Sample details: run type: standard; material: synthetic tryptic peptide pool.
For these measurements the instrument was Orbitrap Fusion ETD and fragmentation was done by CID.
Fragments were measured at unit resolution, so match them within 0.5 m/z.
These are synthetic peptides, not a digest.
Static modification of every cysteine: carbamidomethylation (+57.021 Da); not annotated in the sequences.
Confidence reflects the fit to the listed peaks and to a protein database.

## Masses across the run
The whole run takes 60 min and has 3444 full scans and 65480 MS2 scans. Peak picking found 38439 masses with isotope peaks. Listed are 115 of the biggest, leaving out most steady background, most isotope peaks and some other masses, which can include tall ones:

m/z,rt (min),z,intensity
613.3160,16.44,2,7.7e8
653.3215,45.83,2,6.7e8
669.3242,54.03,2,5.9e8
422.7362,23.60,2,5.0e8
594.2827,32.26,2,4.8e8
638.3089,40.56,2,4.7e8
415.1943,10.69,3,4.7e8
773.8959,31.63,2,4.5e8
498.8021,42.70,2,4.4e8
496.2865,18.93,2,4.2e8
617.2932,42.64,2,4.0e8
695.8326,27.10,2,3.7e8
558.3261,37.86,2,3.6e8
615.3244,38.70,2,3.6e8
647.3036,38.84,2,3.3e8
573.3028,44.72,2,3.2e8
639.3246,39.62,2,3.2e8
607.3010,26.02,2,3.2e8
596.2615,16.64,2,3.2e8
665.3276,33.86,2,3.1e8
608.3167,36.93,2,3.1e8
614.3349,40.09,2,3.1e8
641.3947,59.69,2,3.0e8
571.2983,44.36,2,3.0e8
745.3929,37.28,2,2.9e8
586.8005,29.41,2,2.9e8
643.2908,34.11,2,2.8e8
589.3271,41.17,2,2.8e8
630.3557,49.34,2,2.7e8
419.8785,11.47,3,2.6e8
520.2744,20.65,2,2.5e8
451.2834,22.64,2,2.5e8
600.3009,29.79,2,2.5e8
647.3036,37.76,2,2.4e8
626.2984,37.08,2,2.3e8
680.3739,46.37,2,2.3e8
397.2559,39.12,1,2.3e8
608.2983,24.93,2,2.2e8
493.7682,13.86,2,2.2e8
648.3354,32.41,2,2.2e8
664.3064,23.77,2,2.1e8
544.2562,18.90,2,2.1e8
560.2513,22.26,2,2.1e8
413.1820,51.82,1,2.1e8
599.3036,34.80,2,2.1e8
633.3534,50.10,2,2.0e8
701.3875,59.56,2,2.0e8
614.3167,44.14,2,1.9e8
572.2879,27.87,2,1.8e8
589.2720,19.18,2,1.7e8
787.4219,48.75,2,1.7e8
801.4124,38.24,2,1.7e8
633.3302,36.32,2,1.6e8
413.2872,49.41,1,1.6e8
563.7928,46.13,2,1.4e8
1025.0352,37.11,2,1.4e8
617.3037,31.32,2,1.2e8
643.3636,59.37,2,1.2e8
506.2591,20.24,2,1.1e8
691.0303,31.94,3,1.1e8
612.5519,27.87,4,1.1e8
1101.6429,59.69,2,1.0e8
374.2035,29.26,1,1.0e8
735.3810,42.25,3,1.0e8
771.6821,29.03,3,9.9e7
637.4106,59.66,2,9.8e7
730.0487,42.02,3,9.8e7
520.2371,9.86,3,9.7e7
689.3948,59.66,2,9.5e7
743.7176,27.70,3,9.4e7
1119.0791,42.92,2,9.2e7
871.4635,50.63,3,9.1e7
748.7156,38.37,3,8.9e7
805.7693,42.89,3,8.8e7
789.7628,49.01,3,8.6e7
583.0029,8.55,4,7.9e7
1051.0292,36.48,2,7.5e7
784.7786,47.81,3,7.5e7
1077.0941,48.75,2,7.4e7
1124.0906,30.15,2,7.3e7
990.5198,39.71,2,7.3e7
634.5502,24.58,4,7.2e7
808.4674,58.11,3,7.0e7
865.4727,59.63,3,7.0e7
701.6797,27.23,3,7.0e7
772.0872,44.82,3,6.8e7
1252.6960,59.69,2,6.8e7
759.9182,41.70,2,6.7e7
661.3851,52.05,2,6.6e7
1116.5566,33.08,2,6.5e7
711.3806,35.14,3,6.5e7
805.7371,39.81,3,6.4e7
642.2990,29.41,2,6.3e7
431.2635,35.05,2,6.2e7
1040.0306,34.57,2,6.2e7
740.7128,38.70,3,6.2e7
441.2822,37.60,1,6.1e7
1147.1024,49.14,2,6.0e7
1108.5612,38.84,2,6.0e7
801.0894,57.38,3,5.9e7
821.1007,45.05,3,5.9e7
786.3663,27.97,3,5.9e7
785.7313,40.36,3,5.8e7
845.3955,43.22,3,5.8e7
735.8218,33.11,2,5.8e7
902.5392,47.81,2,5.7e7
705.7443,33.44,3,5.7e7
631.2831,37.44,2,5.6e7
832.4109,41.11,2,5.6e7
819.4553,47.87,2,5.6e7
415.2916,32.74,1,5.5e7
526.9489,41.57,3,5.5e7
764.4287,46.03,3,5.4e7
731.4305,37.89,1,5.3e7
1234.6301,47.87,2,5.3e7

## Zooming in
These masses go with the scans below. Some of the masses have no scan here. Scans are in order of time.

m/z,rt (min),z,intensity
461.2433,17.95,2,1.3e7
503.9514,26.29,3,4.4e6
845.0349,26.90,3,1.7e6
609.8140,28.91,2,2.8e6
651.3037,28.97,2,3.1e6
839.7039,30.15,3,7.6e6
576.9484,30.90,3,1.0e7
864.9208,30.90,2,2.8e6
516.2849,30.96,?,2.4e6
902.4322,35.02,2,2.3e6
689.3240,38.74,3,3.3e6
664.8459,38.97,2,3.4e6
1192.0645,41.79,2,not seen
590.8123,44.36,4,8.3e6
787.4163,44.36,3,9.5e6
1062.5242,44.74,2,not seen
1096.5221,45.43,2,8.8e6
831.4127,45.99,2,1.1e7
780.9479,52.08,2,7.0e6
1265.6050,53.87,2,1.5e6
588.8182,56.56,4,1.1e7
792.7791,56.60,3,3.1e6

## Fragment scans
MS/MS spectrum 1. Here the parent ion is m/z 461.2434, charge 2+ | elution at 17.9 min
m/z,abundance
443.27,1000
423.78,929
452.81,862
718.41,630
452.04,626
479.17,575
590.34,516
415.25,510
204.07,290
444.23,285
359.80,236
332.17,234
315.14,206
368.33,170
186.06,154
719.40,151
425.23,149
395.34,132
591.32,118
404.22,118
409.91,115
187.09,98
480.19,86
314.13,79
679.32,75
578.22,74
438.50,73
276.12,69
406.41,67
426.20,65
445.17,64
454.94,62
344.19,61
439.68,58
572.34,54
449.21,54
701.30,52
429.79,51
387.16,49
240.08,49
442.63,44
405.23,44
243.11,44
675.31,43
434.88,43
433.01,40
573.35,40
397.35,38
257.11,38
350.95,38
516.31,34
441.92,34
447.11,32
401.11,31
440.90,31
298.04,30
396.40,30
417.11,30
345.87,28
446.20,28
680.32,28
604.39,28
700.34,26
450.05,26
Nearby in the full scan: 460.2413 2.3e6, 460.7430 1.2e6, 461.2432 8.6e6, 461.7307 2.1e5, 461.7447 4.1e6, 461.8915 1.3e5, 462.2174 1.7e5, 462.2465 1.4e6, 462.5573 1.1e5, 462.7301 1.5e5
Interpretation: KNTVFQQG - 99%
Peak assignments:
186.06  y2-H2O
204.07  y2
243.11  b2
314.13  y3-H2O
315.14  y3-NH3
332.17  y3
344.19  b3
359.80  b6 2+
423.78  b7 2+
425.23  b4-H2O
443.27  b4
444.23  b4 13C
452.04  p-H2O 2+
479.17  y4
480.19  y4 13C
572.34  b5-H2O
578.22  y5
590.34  b5
591.32  b5 13C
679.32  y6
680.32  y6 13C
700.34  b6-H2O
718.41  b6
719.40  b6 13C

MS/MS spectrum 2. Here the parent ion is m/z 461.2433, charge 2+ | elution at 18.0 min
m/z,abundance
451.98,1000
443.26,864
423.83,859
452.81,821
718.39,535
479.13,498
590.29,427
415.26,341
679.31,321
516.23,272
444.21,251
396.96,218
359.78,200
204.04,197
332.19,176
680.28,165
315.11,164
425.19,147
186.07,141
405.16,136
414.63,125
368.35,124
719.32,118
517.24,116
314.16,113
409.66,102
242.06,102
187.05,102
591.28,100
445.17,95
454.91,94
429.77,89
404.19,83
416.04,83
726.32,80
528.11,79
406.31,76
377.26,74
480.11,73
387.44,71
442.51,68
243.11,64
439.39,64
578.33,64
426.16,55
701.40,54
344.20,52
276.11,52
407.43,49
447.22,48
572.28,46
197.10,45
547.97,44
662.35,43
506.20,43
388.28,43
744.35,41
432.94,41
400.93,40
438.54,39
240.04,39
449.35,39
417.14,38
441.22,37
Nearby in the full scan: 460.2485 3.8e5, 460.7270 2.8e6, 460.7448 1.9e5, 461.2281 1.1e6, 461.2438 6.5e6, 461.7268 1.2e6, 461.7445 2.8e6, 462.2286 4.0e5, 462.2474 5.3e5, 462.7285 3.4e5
Same precursor as scan 1 and at about the same time. Shared peaks include scan 1's b6, b6 2+, b7 2+, y2, y3, y4, y5 and y6.
Interpretation: KNTVFQQG - 99%
Peak assignments:
186.07  y2-H2O
204.04  y2
243.11  b2
314.16  y3-H2O
315.11  y3-NH3
332.19  y3
344.20  b3
359.78  b6 2+
423.83  b7 2+
425.19  b4-H2O
443.26  b4
444.21  b4 13C
451.98  p-H2O 2+
479.13  y4
480.11  y4 13C
572.28  b5-H2O
578.33  y5
590.29  b5
591.28  b5 13C
662.35  y6-NH3
679.31  y6
680.28  y6 13C
701.40  b6-NH3
718.39  b6
719.32  b6 13C

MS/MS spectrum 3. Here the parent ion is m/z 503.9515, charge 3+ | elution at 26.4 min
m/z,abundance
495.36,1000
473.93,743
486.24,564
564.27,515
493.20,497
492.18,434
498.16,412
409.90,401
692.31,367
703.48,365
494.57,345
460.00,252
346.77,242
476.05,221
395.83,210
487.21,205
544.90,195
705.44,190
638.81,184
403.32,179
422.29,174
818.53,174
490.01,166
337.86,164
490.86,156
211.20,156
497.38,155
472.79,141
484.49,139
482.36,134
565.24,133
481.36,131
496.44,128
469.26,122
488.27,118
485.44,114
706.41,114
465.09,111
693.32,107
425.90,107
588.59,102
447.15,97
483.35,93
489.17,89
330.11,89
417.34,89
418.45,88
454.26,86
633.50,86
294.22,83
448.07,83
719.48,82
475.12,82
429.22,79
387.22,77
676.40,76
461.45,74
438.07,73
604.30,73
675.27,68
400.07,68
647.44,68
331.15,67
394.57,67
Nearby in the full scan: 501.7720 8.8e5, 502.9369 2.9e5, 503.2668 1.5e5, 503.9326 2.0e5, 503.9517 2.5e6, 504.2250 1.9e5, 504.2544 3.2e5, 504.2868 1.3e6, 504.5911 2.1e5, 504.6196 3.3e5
Interpretation: VANHVALLQAASTSK - 99%
Peak assignments:
346.77  y7 2+
403.32  y8 2+
409.90  b8 2+
422.29  y4 or b4
460.00  y9 2+
473.93  b9 2+
493.20  y5
495.36  y10 2+
498.16  p-H2O 3+
544.90  y11 2+ or b11 2+
564.27  y6
565.24  y6 13C
588.59  b12 2+
604.30  y12-H2O 2+
638.81  b13 2+
675.27  y7-NH3
692.31  y7
693.32  y7 13C
705.44  b7
706.41  b7 13C
818.53  b8

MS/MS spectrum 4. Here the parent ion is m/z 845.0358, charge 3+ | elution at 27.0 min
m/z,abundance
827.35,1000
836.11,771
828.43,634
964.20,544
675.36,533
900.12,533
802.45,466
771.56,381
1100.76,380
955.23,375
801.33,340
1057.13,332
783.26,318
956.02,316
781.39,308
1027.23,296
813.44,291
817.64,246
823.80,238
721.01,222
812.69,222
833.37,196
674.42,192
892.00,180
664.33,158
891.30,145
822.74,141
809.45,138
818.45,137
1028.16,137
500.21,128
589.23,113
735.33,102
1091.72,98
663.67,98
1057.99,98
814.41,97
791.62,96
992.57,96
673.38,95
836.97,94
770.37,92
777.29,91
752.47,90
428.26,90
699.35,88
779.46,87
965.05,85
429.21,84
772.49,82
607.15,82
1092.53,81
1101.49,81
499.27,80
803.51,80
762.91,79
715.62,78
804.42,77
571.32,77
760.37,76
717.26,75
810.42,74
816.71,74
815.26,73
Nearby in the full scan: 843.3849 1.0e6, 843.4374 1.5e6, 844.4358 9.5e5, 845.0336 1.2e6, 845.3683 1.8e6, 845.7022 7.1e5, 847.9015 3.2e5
Interpretation: ADM(ox)SWQQETNPVVETHDSEASR - 90%
Peak assignments:
589.23  b5-H2O
607.15  b5
663.67  y12 2+
664.33  y6
717.26  b6-H2O
721.01  y13 2+
735.33  b6
771.56  y14 2+
783.26  y20 3+
801.33  y7
816.71  b14 2+
836.11  y15 2+
900.12  y16 2+
964.20  y17 2+
1057.13  y18 2+
1100.76  y19 2+ or b19 2+

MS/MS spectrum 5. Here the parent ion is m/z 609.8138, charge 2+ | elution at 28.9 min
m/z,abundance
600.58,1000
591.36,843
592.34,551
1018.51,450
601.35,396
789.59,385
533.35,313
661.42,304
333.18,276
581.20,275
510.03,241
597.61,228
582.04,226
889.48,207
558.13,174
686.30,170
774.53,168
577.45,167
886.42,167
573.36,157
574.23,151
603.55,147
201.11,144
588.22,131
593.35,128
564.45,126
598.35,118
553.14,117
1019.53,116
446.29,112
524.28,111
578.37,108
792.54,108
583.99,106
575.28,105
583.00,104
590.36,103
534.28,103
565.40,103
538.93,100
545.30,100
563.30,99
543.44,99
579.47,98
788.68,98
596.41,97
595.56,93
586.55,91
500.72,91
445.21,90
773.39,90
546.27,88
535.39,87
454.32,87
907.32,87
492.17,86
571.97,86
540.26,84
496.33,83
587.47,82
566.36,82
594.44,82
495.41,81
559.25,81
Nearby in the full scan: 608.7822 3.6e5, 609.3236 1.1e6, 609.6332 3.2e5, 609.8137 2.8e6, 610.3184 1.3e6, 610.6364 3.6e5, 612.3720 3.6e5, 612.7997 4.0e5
Interpretation: AEEDLQSLSVK - 99%
Peak assignments:
201.11  b2
333.18  y3
445.21  b4 or y8 2+
446.29  y4
533.35  y5
534.28  y5 13C
540.26  b5-H2O
600.58  p-H2O 2+
661.42  y6
686.30  b6
773.39  b7
774.53  y7
886.42  b8
889.48  y8
1018.51  y9
1019.53  y9 13C

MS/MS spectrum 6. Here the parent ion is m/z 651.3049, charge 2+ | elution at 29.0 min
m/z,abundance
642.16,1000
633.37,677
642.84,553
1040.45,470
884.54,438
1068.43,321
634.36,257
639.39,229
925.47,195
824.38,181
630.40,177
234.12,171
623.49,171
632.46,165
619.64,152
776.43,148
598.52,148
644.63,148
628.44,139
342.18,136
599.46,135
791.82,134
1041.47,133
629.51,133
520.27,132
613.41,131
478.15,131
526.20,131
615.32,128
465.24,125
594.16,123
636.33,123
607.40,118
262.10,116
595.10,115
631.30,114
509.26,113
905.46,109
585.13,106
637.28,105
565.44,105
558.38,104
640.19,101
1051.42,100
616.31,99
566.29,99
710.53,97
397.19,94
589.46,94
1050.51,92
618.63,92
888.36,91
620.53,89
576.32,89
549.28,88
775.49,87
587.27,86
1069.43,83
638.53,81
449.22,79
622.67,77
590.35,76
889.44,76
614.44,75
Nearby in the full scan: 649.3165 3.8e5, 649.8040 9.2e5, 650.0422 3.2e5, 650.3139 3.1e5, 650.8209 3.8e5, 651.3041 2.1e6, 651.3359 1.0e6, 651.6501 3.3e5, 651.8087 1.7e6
Interpretation: NFDTGLQEYKS - 99%
Peak assignments:
234.12  y2 or a2
262.10  b2
397.19  y3
478.15  b4
526.20  y4
642.16  p-H2O 2+
776.43  b7
824.38  y7
888.36  b8-NH3
905.46  b8
925.47  y8
1040.45  y9
1041.47  y9 13C
1050.51  b9-H2O
1051.42  b9-NH3
1068.43  b9
1069.43  b9 13C

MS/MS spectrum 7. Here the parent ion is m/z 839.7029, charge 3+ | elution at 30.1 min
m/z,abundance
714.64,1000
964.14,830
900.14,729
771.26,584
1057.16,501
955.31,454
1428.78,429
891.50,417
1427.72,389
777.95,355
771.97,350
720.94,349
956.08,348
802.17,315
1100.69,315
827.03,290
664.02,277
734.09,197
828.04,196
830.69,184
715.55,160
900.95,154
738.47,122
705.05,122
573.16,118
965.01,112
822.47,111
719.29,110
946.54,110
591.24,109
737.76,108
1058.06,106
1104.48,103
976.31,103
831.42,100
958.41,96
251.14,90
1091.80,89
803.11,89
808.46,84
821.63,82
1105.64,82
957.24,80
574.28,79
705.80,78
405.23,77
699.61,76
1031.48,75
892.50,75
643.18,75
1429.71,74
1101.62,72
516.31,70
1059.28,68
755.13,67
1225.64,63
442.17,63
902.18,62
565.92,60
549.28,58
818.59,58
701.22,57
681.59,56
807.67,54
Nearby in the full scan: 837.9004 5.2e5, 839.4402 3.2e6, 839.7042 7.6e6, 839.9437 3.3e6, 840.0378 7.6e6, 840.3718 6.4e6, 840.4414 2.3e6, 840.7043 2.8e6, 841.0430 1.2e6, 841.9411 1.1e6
Relative to scan 4, this peptide measures about 16.00 Da lighter. Shared peaks include scan 4's y12 2+, y13 2+, y14 2+, y16 2+, y17 2+ and y18 2+. Shifted by that mass, divided by the ion's charge: that scan's b5 to 591.24, b6 to 719.29, b14 2+ to 808.46, y20 3+ to 777.95.
Interpretation: ADMSWQQETNPVVETHDSEASR - 99%
Peak assignments:
405.23  b4
516.31  y9 2+
549.28  y5
565.92  y10 2+
573.16  b5-H2O
591.24  b5
643.18  y17 3+
664.02  y12 2+
701.22  b6-H2O
705.05  y18 3+
719.29  b6
720.94  y13 2+
734.09  y19 3+
771.26  y14 2+
777.95  y20 3+
808.46  b14 2+
827.03  y15-H2O 2+
900.14  y16 2+
958.41  b8-H2O
964.14  y17 2+
976.31  b8
1031.48  y9
1057.16  y18 2+
1100.69  y19 2+

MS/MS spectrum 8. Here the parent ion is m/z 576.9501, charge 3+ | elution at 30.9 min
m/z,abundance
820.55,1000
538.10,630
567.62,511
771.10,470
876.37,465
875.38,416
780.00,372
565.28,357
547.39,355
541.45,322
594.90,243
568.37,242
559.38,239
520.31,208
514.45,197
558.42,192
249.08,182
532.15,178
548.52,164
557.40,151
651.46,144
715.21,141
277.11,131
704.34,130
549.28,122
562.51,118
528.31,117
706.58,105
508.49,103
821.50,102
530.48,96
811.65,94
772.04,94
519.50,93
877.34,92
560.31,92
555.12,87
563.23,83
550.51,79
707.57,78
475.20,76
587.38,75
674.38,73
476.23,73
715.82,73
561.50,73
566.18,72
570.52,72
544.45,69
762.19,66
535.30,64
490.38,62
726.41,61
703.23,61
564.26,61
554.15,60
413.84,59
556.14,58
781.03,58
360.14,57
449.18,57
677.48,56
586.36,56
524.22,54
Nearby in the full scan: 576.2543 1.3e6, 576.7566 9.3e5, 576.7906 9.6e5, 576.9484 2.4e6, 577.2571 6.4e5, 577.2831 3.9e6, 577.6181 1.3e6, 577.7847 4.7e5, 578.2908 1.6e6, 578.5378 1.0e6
Interpretation: GLEQIERDNSFHNVA - 99%
Peak assignments:
413.84  b7 2+
514.45  b13 3+ or y13-H2O 3+
519.50  b9-H2O 2+
524.22  b5-NH3
528.31  b9 2+
530.48  y9 2+
541.45  b5
547.39  b14 3+
587.38  y5
594.90  y10 2+
651.46  y11 2+
674.38  y6
715.21  y12 2+
771.10  b13 2+
780.00  y13 2+
820.55  b14 2+

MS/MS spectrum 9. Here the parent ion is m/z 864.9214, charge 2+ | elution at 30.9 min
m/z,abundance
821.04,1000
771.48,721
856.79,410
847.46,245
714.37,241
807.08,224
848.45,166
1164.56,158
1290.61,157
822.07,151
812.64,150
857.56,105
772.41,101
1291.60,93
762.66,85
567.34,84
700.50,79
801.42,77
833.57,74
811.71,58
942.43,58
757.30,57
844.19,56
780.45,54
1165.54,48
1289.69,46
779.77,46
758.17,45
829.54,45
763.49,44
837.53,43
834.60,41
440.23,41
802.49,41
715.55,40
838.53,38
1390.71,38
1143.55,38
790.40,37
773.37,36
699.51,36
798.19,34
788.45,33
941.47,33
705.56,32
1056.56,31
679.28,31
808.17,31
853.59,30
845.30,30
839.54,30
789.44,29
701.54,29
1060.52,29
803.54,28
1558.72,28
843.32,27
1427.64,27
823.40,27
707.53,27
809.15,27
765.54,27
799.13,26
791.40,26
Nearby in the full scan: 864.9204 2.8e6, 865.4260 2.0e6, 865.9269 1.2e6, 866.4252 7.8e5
Interpretation: GLEQIERDNSFHNVA - 15%; else PVLIYNGSSTSFIDSE - 15%
The fragments do not clearly separate these candidates.
Peak assignments, taking the likeliest candidate:
440.23  y4
788.45  y7
856.79  p-NH3 2+
941.47  b8
1289.69  b11
1558.72  y13

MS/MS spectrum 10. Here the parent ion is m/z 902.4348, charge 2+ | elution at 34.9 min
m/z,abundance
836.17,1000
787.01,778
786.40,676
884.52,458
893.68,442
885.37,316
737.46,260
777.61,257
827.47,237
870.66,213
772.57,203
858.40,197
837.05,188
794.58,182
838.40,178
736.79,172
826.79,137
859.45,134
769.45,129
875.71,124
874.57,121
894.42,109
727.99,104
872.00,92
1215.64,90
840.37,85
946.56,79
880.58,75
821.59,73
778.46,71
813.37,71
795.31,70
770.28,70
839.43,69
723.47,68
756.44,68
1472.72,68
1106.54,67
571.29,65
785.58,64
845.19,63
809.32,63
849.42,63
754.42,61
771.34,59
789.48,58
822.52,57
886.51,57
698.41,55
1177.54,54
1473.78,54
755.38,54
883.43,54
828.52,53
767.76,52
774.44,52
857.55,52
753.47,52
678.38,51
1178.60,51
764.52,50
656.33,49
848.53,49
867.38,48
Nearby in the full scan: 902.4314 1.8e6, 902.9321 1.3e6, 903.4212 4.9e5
Interpretation: DTPLSLACSGGRQEVVD - 99%
Peak assignments:
571.29  y5-H2O
698.41  b7
736.79  b14 2+ or y14-H2O 2+
786.40  b15 2+
794.58  y15 2+
836.17  b16 2+ or y16-H2O 2+
840.37  b8-H2O
858.40  b8
893.68  p-H2O 2+
946.56  y9
1106.54  y10
1177.54  y11
1178.60  y11 13C
1215.64  b12

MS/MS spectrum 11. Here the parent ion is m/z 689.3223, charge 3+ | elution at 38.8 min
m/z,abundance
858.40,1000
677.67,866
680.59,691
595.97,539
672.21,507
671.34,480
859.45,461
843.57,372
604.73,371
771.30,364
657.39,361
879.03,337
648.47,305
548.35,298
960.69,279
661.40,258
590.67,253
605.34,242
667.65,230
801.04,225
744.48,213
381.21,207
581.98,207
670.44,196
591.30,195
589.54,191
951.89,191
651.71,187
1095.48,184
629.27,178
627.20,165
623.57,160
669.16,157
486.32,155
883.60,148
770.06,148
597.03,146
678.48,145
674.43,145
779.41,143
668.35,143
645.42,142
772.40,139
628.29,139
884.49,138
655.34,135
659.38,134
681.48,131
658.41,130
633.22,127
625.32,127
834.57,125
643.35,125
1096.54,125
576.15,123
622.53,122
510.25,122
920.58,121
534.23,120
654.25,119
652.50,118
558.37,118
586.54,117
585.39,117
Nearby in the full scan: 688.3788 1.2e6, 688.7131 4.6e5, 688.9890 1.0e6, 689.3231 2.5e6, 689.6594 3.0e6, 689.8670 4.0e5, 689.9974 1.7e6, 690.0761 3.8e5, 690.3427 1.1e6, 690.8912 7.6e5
Interpretation: KEIEEYSDTLSNFESFK - 99%
Peak assignments:
381.21  y3
486.32  y8 2+
510.25  y4
548.35  b9 2+
595.97  b10-H2O 2+
604.73  b10 2+
629.27  b5
648.47  b11 2+
657.39  y5
658.41  y5 13C
771.30  y6
772.40  y6 13C
843.57  b14 2+
858.40  y7
859.45  y7 13C
960.69  b16 2+ or y16-H2O 2+
1095.48  b9
1096.54  b9 13C

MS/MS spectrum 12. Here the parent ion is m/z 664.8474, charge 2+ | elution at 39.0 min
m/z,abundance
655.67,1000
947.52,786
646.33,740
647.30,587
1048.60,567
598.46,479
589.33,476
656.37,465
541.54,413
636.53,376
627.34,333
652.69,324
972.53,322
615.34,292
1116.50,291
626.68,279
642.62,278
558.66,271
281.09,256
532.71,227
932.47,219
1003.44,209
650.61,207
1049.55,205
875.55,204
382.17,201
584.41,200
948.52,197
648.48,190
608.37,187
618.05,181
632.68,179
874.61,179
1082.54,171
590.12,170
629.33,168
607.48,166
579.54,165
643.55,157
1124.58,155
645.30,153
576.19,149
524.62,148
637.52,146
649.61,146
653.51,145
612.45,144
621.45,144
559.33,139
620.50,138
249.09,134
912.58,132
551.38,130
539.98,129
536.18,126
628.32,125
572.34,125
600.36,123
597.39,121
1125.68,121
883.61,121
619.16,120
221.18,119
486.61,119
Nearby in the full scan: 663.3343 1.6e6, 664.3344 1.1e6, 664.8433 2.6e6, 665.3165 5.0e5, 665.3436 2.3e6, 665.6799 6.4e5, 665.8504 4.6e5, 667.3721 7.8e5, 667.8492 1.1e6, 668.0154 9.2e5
Interpretation: IVIAGNHELTFD - 99%
Peak assignments:
281.09  y2
382.17  y3
551.38  b6-NH3
598.46  b11 2+
608.37  y11 2+
655.67  p-H2O 2+
932.47  y8
947.52  b9
948.52  b9 13C
1003.44  y9
1048.60  b10
1049.55  b10 13C
1116.50  y10

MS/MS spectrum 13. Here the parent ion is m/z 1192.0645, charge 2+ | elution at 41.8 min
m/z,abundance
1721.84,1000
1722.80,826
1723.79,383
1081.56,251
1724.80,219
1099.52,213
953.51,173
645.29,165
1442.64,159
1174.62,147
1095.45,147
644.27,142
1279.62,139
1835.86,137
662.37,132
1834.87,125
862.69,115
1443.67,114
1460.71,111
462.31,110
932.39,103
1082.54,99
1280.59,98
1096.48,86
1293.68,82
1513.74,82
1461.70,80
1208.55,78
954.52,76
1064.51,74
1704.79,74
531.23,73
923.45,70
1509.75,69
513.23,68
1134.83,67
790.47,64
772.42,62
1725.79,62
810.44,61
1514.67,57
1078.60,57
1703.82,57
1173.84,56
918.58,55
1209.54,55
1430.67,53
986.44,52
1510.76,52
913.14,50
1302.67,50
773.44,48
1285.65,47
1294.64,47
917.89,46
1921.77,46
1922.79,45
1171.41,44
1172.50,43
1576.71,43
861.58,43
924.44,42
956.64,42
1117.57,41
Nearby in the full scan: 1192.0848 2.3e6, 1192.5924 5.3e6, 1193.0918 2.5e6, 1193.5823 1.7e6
Interpretation: DINESTPLAYALYCGHTACVK - 90%
Peak assignments:
531.23  a5
772.42  y7
862.69  y15 2+
913.14  y16 2+
923.45  b9-H2O
932.39  y8
956.64  y17 2+
1095.45  y9
1096.48  y9 13C
1208.55  y10
1209.54  y10 13C
1279.62  y11
1280.59  y11 13C
1442.64  y12
1443.67  y12 13C
1513.74  y13
1514.67  y13 13C
1723.79  y15
1724.80  y15 13C

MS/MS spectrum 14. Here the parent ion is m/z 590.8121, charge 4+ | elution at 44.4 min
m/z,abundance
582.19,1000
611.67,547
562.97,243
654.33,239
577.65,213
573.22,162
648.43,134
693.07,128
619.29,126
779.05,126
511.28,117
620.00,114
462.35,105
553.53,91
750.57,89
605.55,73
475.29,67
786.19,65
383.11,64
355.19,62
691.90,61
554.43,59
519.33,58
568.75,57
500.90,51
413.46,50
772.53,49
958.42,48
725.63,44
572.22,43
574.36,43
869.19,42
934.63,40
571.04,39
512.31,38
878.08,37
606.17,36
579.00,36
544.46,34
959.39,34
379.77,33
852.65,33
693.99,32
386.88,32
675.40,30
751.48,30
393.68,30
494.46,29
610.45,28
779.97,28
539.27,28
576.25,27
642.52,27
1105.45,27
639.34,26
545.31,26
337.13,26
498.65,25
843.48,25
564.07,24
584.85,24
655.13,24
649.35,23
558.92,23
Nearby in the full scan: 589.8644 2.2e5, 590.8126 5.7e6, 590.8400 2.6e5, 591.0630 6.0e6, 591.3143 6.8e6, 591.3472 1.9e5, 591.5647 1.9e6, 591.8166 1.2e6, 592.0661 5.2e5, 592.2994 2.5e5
Interpretation: EGTLQKFGDFLQHSPSILQSK - 99%
Peak assignments:
462.35  y12 3+
475.29  y4
511.28  b5-H2O
553.53  b10-H2O 2+
611.67  y16 3+
619.29  y11 2+ or b11 2+
639.34  b6-H2O
654.33  y17 3+
675.40  y6
693.07  y12 2+
750.57  y13 2+
772.53  y7
779.05  y14 2+
958.42  b9-H2O

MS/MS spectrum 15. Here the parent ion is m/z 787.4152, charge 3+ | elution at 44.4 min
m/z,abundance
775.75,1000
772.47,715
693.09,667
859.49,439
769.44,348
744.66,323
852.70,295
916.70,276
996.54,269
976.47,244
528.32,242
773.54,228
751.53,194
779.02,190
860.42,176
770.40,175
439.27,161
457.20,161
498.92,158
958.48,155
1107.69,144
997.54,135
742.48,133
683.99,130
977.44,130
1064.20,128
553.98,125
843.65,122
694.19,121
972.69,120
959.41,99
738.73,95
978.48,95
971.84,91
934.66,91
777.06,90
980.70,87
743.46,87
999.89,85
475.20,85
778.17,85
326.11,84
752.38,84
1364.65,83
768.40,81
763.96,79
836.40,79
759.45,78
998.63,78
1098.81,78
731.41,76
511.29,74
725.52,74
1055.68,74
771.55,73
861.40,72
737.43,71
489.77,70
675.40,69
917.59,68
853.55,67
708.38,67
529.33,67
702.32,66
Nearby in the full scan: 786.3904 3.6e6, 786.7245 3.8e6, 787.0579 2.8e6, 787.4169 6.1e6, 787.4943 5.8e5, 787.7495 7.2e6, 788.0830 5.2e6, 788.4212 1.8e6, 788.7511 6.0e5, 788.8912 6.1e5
Same neutral mass as scan 14, in a different charge state and at about the same time. Recurring here: that scan's y4, y6, y7, y12 2+ and y14 2+.
Interpretation: EGTLQKFGDFLQHSPSILQSK - 99%
Peak assignments:
457.20  y4-H2O
475.20  y4
498.92  y9 2+
511.29  b5-H2O
675.40  y6
683.99  y12-H2O 2+
693.09  y12 2+
725.52  y19 3+
744.66  y20 3+
751.53  b13 2+
772.47  y7
773.54  y7 13C
779.02  y14 2+
843.65  b15 2+ or y15-H2O 2+
852.70  y15 2+
859.49  y8
860.42  y8 13C
916.70  y16 2+
934.66  b17-H2O 2+
958.48  b9-H2O
959.41  b9-H2O 13C
976.47  b9
977.44  b9 13C
980.70  y17 2+
996.54  y9
997.54  y9 13C
999.89  b18 2+
1064.20  b19 2+
1364.65  b12

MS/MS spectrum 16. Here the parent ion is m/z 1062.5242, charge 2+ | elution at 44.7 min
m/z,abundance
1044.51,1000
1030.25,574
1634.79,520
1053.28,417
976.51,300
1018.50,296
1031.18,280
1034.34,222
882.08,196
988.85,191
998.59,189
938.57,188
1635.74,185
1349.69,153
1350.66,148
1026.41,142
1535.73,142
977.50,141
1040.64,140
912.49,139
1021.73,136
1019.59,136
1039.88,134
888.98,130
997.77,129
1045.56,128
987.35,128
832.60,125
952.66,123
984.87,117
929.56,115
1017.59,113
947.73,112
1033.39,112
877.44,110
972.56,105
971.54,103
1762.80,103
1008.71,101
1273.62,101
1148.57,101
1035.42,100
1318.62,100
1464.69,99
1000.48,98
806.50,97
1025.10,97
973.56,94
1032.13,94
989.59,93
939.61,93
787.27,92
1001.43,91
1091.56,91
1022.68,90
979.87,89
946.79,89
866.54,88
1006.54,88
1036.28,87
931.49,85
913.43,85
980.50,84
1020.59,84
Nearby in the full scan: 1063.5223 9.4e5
Interpretation: LLLEHEAAVDEEDAVGALTE - 99%
Peak assignments:
806.50  b7
877.44  b8
976.51  b9
977.50  b9 13C
1033.39  y10
1053.28  p-H2O 2+
1091.56  b10
1148.57  y11
1318.62  y13
1349.69  b12
1350.66  b12 13C
1464.69  b13
1535.73  b14
1634.79  b15
1635.74  b15 13C
1762.80  b17

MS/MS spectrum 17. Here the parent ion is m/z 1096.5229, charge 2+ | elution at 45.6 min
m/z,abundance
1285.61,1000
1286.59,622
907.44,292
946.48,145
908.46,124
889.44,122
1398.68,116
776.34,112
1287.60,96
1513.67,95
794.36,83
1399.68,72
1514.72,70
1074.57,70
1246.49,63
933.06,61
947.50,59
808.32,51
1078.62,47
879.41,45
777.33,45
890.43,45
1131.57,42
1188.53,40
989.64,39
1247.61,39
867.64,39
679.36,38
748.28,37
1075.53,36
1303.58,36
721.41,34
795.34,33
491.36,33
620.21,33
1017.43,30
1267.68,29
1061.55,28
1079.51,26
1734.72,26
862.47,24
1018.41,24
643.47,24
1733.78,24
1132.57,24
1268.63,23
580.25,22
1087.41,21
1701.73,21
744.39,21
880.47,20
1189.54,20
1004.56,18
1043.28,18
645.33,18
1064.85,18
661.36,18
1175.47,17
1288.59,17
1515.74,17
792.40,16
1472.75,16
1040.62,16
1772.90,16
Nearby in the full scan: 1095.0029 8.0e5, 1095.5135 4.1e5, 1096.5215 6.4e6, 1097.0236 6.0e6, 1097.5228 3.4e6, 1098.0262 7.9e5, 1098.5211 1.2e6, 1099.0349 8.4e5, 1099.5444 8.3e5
Interpretation: VDIMGYDLPGGGAGPATEACLK - 99%
Peak assignments:
491.36  y4
620.21  y5
643.47  y14 2+
661.36  b6-H2O
679.36  b6
721.41  y6
776.34  b7-H2O
792.40  y7
794.36  b7
795.34  b7 13C
867.64  y18 2+
879.41  a8
889.44  y8 or b8-H2O
907.44  b8
908.46  b8 13C
933.06  y19 2+
946.48  y9
947.50  y9 13C
989.64  y20 2+
1004.56  b9
1017.43  y10
1018.41  y10 13C
1061.55  b10
1074.57  y11
1075.53  y11 13C
1131.57  y12
1132.57  y12 13C
1175.47  b12
1188.53  y13
1189.54  y13 13C
1246.49  b13
1247.61  b13 13C
1267.68  y14-H2O
1285.61  y14
1286.59  y14 13C
1303.58  b14
1398.68  y15
1399.68  y15 13C
1513.67  y16
1514.72  y16 13C
1701.73  b18
1733.78  y18
1734.72  y18 13C
1772.90  b19

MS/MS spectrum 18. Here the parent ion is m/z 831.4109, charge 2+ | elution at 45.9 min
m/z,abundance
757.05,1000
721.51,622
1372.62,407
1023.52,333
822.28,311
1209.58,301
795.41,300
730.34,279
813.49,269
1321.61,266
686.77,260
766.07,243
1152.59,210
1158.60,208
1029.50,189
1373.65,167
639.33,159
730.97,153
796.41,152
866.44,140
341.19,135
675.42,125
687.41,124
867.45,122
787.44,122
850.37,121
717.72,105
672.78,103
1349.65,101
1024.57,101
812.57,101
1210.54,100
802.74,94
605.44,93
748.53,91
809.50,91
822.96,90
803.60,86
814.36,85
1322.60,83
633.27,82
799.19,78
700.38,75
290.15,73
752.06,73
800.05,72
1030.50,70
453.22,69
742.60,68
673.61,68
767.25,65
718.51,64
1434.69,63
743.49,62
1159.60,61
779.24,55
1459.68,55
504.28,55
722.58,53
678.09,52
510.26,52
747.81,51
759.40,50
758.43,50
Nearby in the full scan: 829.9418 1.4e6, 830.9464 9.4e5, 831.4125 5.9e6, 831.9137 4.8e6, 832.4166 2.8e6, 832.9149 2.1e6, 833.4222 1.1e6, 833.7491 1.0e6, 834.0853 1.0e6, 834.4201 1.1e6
Interpretation: NLLYEYAREGYSAL - 99%
Peak assignments:
290.15  y3
341.19  b3
453.22  y4
504.28  b4
510.26  y5
605.44  b10 2+ or a5
633.27  b5
639.33  y6
721.51  b12-H2O 2+
730.34  b12 2+
757.05  b13-H2O 2+
779.24  b6-NH3
795.41  y7
796.41  b6
822.28  p-H2O 2+
850.37  b7-NH3
866.44  y8
867.45  b7
1023.52  b8
1024.57  b8 13C
1029.50  y9
1030.50  y9 13C
1152.59  b9
1158.60  y10
1159.60  y10 13C
1209.58  b10
1210.54  b10 13C
1321.61  y11
1322.60  y11 13C
1372.62  b11
1373.65  b11 13C
1434.69  y12
1459.68  b12

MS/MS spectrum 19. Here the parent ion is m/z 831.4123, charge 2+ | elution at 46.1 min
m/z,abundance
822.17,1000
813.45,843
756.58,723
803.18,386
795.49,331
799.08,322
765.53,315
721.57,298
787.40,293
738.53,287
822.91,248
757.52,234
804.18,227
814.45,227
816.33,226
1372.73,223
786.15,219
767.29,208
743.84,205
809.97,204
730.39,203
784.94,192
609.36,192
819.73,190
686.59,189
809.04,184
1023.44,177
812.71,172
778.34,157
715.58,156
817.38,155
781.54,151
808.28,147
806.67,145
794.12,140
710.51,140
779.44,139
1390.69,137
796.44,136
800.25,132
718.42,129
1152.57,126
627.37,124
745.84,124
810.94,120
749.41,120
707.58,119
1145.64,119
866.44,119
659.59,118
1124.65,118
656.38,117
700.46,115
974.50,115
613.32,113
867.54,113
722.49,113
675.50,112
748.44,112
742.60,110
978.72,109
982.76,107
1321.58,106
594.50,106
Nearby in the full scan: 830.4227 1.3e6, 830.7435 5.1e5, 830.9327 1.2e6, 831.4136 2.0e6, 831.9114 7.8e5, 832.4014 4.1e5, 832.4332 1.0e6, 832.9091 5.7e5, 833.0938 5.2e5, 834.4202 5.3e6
Same precursor as scan 18 and at about the same time. Recurring here: scan 18's b8, b9, b11, y7, y8 and y11.
Interpretation: NLLYEYAREGYSAL - 99%
Peak assignments:
778.34  b6-H2O or y7-NH3
795.49  y7
822.17  p-H2O 2+
866.44  y8
1023.44  b8
1152.57  b9
1321.58  y11
1372.73  b11

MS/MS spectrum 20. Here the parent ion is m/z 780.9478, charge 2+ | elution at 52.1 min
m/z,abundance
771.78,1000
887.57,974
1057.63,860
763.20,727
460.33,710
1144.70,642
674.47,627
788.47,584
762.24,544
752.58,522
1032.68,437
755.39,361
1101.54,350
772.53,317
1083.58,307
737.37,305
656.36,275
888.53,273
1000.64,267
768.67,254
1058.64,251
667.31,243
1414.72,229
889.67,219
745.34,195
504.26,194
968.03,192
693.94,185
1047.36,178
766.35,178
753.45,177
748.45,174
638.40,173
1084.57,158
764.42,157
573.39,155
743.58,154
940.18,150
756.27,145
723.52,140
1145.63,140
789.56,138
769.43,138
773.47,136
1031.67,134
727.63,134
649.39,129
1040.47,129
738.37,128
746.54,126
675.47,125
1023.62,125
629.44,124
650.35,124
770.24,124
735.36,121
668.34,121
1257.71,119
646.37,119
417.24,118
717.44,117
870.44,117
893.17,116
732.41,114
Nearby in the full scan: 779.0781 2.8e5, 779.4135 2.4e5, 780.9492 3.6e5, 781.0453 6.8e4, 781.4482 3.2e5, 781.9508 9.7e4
Interpretation: SSELSGLVNTISILK - 99%
Peak assignments:
417.24  b4
460.33  y4
504.26  b5
573.39  y5
629.44  y12 2+
646.37  a7
656.36  b7-H2O
674.47  y6
675.47  y6 13C
693.94  y13 2+
737.37  y14 2+
755.39  b8-H2O
756.27  b8-H2O 13C
771.78  p-H2O 2+
788.47  y7
789.56  y7 13C
870.44  b9-NH3
887.57  y8
888.53  y8 13C
1000.64  y9
1057.63  y10
1058.64  y10 13C
1083.58  b11-H2O
1101.54  b11
1144.70  y11
1145.63  y11 13C
1257.71  y12
1414.72  b14

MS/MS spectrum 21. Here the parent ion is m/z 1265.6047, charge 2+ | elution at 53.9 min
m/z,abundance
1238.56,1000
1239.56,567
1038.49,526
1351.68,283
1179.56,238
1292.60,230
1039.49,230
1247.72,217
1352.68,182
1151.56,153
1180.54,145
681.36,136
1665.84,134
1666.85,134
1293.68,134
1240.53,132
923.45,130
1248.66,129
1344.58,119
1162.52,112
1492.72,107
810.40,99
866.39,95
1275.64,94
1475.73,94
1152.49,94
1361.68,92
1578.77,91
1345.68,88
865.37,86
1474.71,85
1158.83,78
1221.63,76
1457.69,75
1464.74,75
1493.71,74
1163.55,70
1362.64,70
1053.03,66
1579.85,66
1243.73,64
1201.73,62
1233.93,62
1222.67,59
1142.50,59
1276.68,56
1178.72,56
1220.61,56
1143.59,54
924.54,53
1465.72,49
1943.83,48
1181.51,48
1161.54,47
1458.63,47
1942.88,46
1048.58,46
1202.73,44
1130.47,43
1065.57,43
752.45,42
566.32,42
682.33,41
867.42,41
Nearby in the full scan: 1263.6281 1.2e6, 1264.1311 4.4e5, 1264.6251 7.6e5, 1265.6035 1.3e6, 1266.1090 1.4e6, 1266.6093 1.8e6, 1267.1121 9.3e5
Interpretation: DVMLENYSNLISLDLESSCVTK - 99%
Peak assignments:
681.36  y6
682.33  y6 13C
810.40  y7
865.37  b7
923.45  y8
1038.49  y9
1039.49  y9 13C
1048.58  b9-H2O
1151.56  y10
1152.49  y10 13C
1161.54  b10-H2O
1162.52  b10-NH3
1163.55  b10-NH3 13C
1179.56  b10
1180.54  b10 13C
1220.61  y11-H2O
1221.63  y11-NH3
1222.67  y11-NH3 13C
1238.56  y11
1239.56  y11 13C
1275.64  b11-NH3
1276.68  b11-NH3 13C
1292.60  b11
1293.68  b11 13C
1351.68  y12
1352.68  y12 13C
1361.68  b12-H2O
1474.71  b13-H2O
1475.73  b13-NH3
1492.72  b13
1493.71  b13 13C
1578.77  y14
1665.84  y15
1666.85  y15 13C
1942.88  y17
1943.83  y17 13C

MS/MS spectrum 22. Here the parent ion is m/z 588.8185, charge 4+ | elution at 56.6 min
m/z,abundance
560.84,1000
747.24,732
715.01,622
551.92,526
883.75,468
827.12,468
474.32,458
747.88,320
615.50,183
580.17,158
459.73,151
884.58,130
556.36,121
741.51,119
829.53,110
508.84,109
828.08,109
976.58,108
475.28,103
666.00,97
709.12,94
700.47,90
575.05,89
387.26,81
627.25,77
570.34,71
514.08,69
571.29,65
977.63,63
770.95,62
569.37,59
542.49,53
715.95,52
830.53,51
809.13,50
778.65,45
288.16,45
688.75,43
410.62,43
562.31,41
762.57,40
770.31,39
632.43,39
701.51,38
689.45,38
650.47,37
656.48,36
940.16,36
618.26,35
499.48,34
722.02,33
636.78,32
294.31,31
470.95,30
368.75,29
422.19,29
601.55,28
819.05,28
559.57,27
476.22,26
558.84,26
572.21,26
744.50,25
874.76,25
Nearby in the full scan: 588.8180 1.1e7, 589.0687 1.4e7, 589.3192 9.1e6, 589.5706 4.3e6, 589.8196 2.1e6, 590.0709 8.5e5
Interpretation: unknown

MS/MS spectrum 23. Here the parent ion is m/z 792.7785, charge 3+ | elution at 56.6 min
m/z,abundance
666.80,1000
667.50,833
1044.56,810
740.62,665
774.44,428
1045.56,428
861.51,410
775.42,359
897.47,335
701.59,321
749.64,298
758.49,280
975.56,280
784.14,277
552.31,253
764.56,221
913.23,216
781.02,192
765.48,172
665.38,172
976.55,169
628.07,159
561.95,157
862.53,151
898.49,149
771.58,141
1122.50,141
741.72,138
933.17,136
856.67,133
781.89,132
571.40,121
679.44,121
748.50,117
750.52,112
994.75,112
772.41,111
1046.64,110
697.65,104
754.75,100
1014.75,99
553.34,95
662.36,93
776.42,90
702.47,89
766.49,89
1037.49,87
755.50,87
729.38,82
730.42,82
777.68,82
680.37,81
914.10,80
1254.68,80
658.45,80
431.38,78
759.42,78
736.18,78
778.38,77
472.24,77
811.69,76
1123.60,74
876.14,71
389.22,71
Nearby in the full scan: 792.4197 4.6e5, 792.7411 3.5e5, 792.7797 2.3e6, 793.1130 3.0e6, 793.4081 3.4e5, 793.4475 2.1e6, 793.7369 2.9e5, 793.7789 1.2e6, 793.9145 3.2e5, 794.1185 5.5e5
Interpretation: VSLFHTVIFPLM(ox)NPVIYTLR - 99%
Peak assignments:
389.22  y3
431.38  y7 2+
552.31  y4
553.34  y4 13C
561.95  y9 2+
571.40  b10 2+
628.07  b11 2+
665.38  y5
666.80  y11 2+
701.59  b12 2+
740.62  y12 2+
758.49  b13 2+
764.56  y6
856.67  b15 2+
861.51  y7
862.53  y7 13C
897.47  b8
898.49  b8 13C
913.23  b16 2+
975.56  y8
976.55  y8 13C
994.75  b17 2+
1044.56  b9
1045.56  b9 13C
1122.50  y9
1254.68  b11

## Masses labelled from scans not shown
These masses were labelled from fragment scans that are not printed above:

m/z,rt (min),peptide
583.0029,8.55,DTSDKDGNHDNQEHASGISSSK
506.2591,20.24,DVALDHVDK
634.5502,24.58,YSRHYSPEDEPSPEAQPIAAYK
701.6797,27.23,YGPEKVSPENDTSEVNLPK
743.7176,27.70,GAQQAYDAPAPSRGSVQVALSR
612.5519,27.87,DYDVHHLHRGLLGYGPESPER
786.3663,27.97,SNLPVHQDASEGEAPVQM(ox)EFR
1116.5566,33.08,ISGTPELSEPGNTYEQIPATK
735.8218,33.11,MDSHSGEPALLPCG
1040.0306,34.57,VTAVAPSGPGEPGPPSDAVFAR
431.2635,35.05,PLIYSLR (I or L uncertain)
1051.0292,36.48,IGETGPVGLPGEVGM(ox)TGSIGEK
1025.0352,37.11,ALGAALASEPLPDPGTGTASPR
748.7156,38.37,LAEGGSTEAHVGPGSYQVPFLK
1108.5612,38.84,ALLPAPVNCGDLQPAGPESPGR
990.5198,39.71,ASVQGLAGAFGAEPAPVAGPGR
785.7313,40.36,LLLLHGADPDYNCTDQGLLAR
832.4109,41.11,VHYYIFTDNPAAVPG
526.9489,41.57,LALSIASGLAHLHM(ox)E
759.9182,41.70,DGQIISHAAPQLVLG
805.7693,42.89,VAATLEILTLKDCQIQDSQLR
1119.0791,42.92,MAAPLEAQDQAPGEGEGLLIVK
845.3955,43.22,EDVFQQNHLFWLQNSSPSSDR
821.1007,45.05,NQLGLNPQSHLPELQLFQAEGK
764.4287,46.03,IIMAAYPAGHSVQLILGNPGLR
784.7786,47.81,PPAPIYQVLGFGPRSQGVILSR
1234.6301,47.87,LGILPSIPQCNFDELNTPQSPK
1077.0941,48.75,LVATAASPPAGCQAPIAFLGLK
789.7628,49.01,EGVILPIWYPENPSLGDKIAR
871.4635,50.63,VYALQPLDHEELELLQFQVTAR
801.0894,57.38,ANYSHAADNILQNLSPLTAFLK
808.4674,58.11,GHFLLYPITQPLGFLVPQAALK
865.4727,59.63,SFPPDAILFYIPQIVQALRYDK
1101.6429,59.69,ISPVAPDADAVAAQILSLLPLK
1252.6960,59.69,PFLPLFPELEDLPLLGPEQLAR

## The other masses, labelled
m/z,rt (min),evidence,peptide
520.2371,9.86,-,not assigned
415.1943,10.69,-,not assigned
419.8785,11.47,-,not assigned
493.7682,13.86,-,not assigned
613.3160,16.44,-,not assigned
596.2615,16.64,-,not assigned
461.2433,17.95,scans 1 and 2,KNTVFQQG
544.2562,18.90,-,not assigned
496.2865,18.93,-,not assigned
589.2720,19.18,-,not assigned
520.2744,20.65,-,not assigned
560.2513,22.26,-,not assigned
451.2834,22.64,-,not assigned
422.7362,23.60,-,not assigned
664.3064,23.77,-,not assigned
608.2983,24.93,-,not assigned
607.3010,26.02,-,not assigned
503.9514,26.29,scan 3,VANHVALLQAASTSK
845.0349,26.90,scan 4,ADM(ox)SWQQETNPVVETHDSEASR
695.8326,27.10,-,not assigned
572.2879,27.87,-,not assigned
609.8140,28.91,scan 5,AEEDLQSLSVK
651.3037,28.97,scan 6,NFDTGLQEYKS
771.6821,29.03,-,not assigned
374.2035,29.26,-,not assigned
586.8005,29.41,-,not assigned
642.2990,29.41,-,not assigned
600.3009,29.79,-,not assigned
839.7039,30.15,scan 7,ADMSWQQETNPVVETHDSEASR
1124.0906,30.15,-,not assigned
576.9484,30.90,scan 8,GLEQIERDNSFHNVA
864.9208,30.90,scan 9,GLEQIERDNSFHNVA (only a guess)
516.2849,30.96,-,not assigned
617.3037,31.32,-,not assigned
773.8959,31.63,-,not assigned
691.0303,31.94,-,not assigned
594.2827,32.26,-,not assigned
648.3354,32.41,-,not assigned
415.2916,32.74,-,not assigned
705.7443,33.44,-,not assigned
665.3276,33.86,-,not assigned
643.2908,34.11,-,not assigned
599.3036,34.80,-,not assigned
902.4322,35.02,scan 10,DTPLSLACSGGRQEVVD
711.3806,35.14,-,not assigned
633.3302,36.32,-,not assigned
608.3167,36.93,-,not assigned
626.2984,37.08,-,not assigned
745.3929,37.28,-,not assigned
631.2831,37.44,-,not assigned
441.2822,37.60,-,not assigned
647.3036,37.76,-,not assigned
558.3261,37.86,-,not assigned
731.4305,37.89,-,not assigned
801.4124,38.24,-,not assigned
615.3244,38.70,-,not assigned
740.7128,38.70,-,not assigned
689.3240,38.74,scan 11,KEIEEYSDTLSNFESFK
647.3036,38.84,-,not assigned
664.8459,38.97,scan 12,IVIAGNHELTFD
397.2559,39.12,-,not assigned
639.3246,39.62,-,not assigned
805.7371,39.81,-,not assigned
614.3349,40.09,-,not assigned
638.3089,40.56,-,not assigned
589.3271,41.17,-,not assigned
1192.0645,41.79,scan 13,DINESTPLAYALYCGHTACVK
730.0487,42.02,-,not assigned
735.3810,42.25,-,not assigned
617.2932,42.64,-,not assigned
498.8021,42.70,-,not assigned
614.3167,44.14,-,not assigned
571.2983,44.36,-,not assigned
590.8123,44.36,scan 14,EGTLQKFGDFLQHSPSILQSK
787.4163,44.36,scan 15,EGTLQKFGDFLQHSPSILQSK
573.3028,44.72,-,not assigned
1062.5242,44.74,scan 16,LLLEHEAAVDEEDAVGALTE
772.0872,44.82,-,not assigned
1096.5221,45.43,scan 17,VDIMGYDLPGGGAGPATEACLK
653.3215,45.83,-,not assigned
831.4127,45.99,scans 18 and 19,NLLYEYAREGYSAL
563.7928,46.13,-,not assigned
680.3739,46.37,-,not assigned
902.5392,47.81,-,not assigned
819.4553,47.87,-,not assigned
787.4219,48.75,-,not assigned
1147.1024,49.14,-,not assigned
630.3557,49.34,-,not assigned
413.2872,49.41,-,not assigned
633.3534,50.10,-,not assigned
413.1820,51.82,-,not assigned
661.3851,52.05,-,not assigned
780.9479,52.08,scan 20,SSELSGLVNTISILK
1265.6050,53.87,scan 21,DVMLENYSNLISLDLESSCVTK
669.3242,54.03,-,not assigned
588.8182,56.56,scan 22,not assigned
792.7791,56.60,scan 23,VSLFHTVIFPLM(ox)NPVIYTLR
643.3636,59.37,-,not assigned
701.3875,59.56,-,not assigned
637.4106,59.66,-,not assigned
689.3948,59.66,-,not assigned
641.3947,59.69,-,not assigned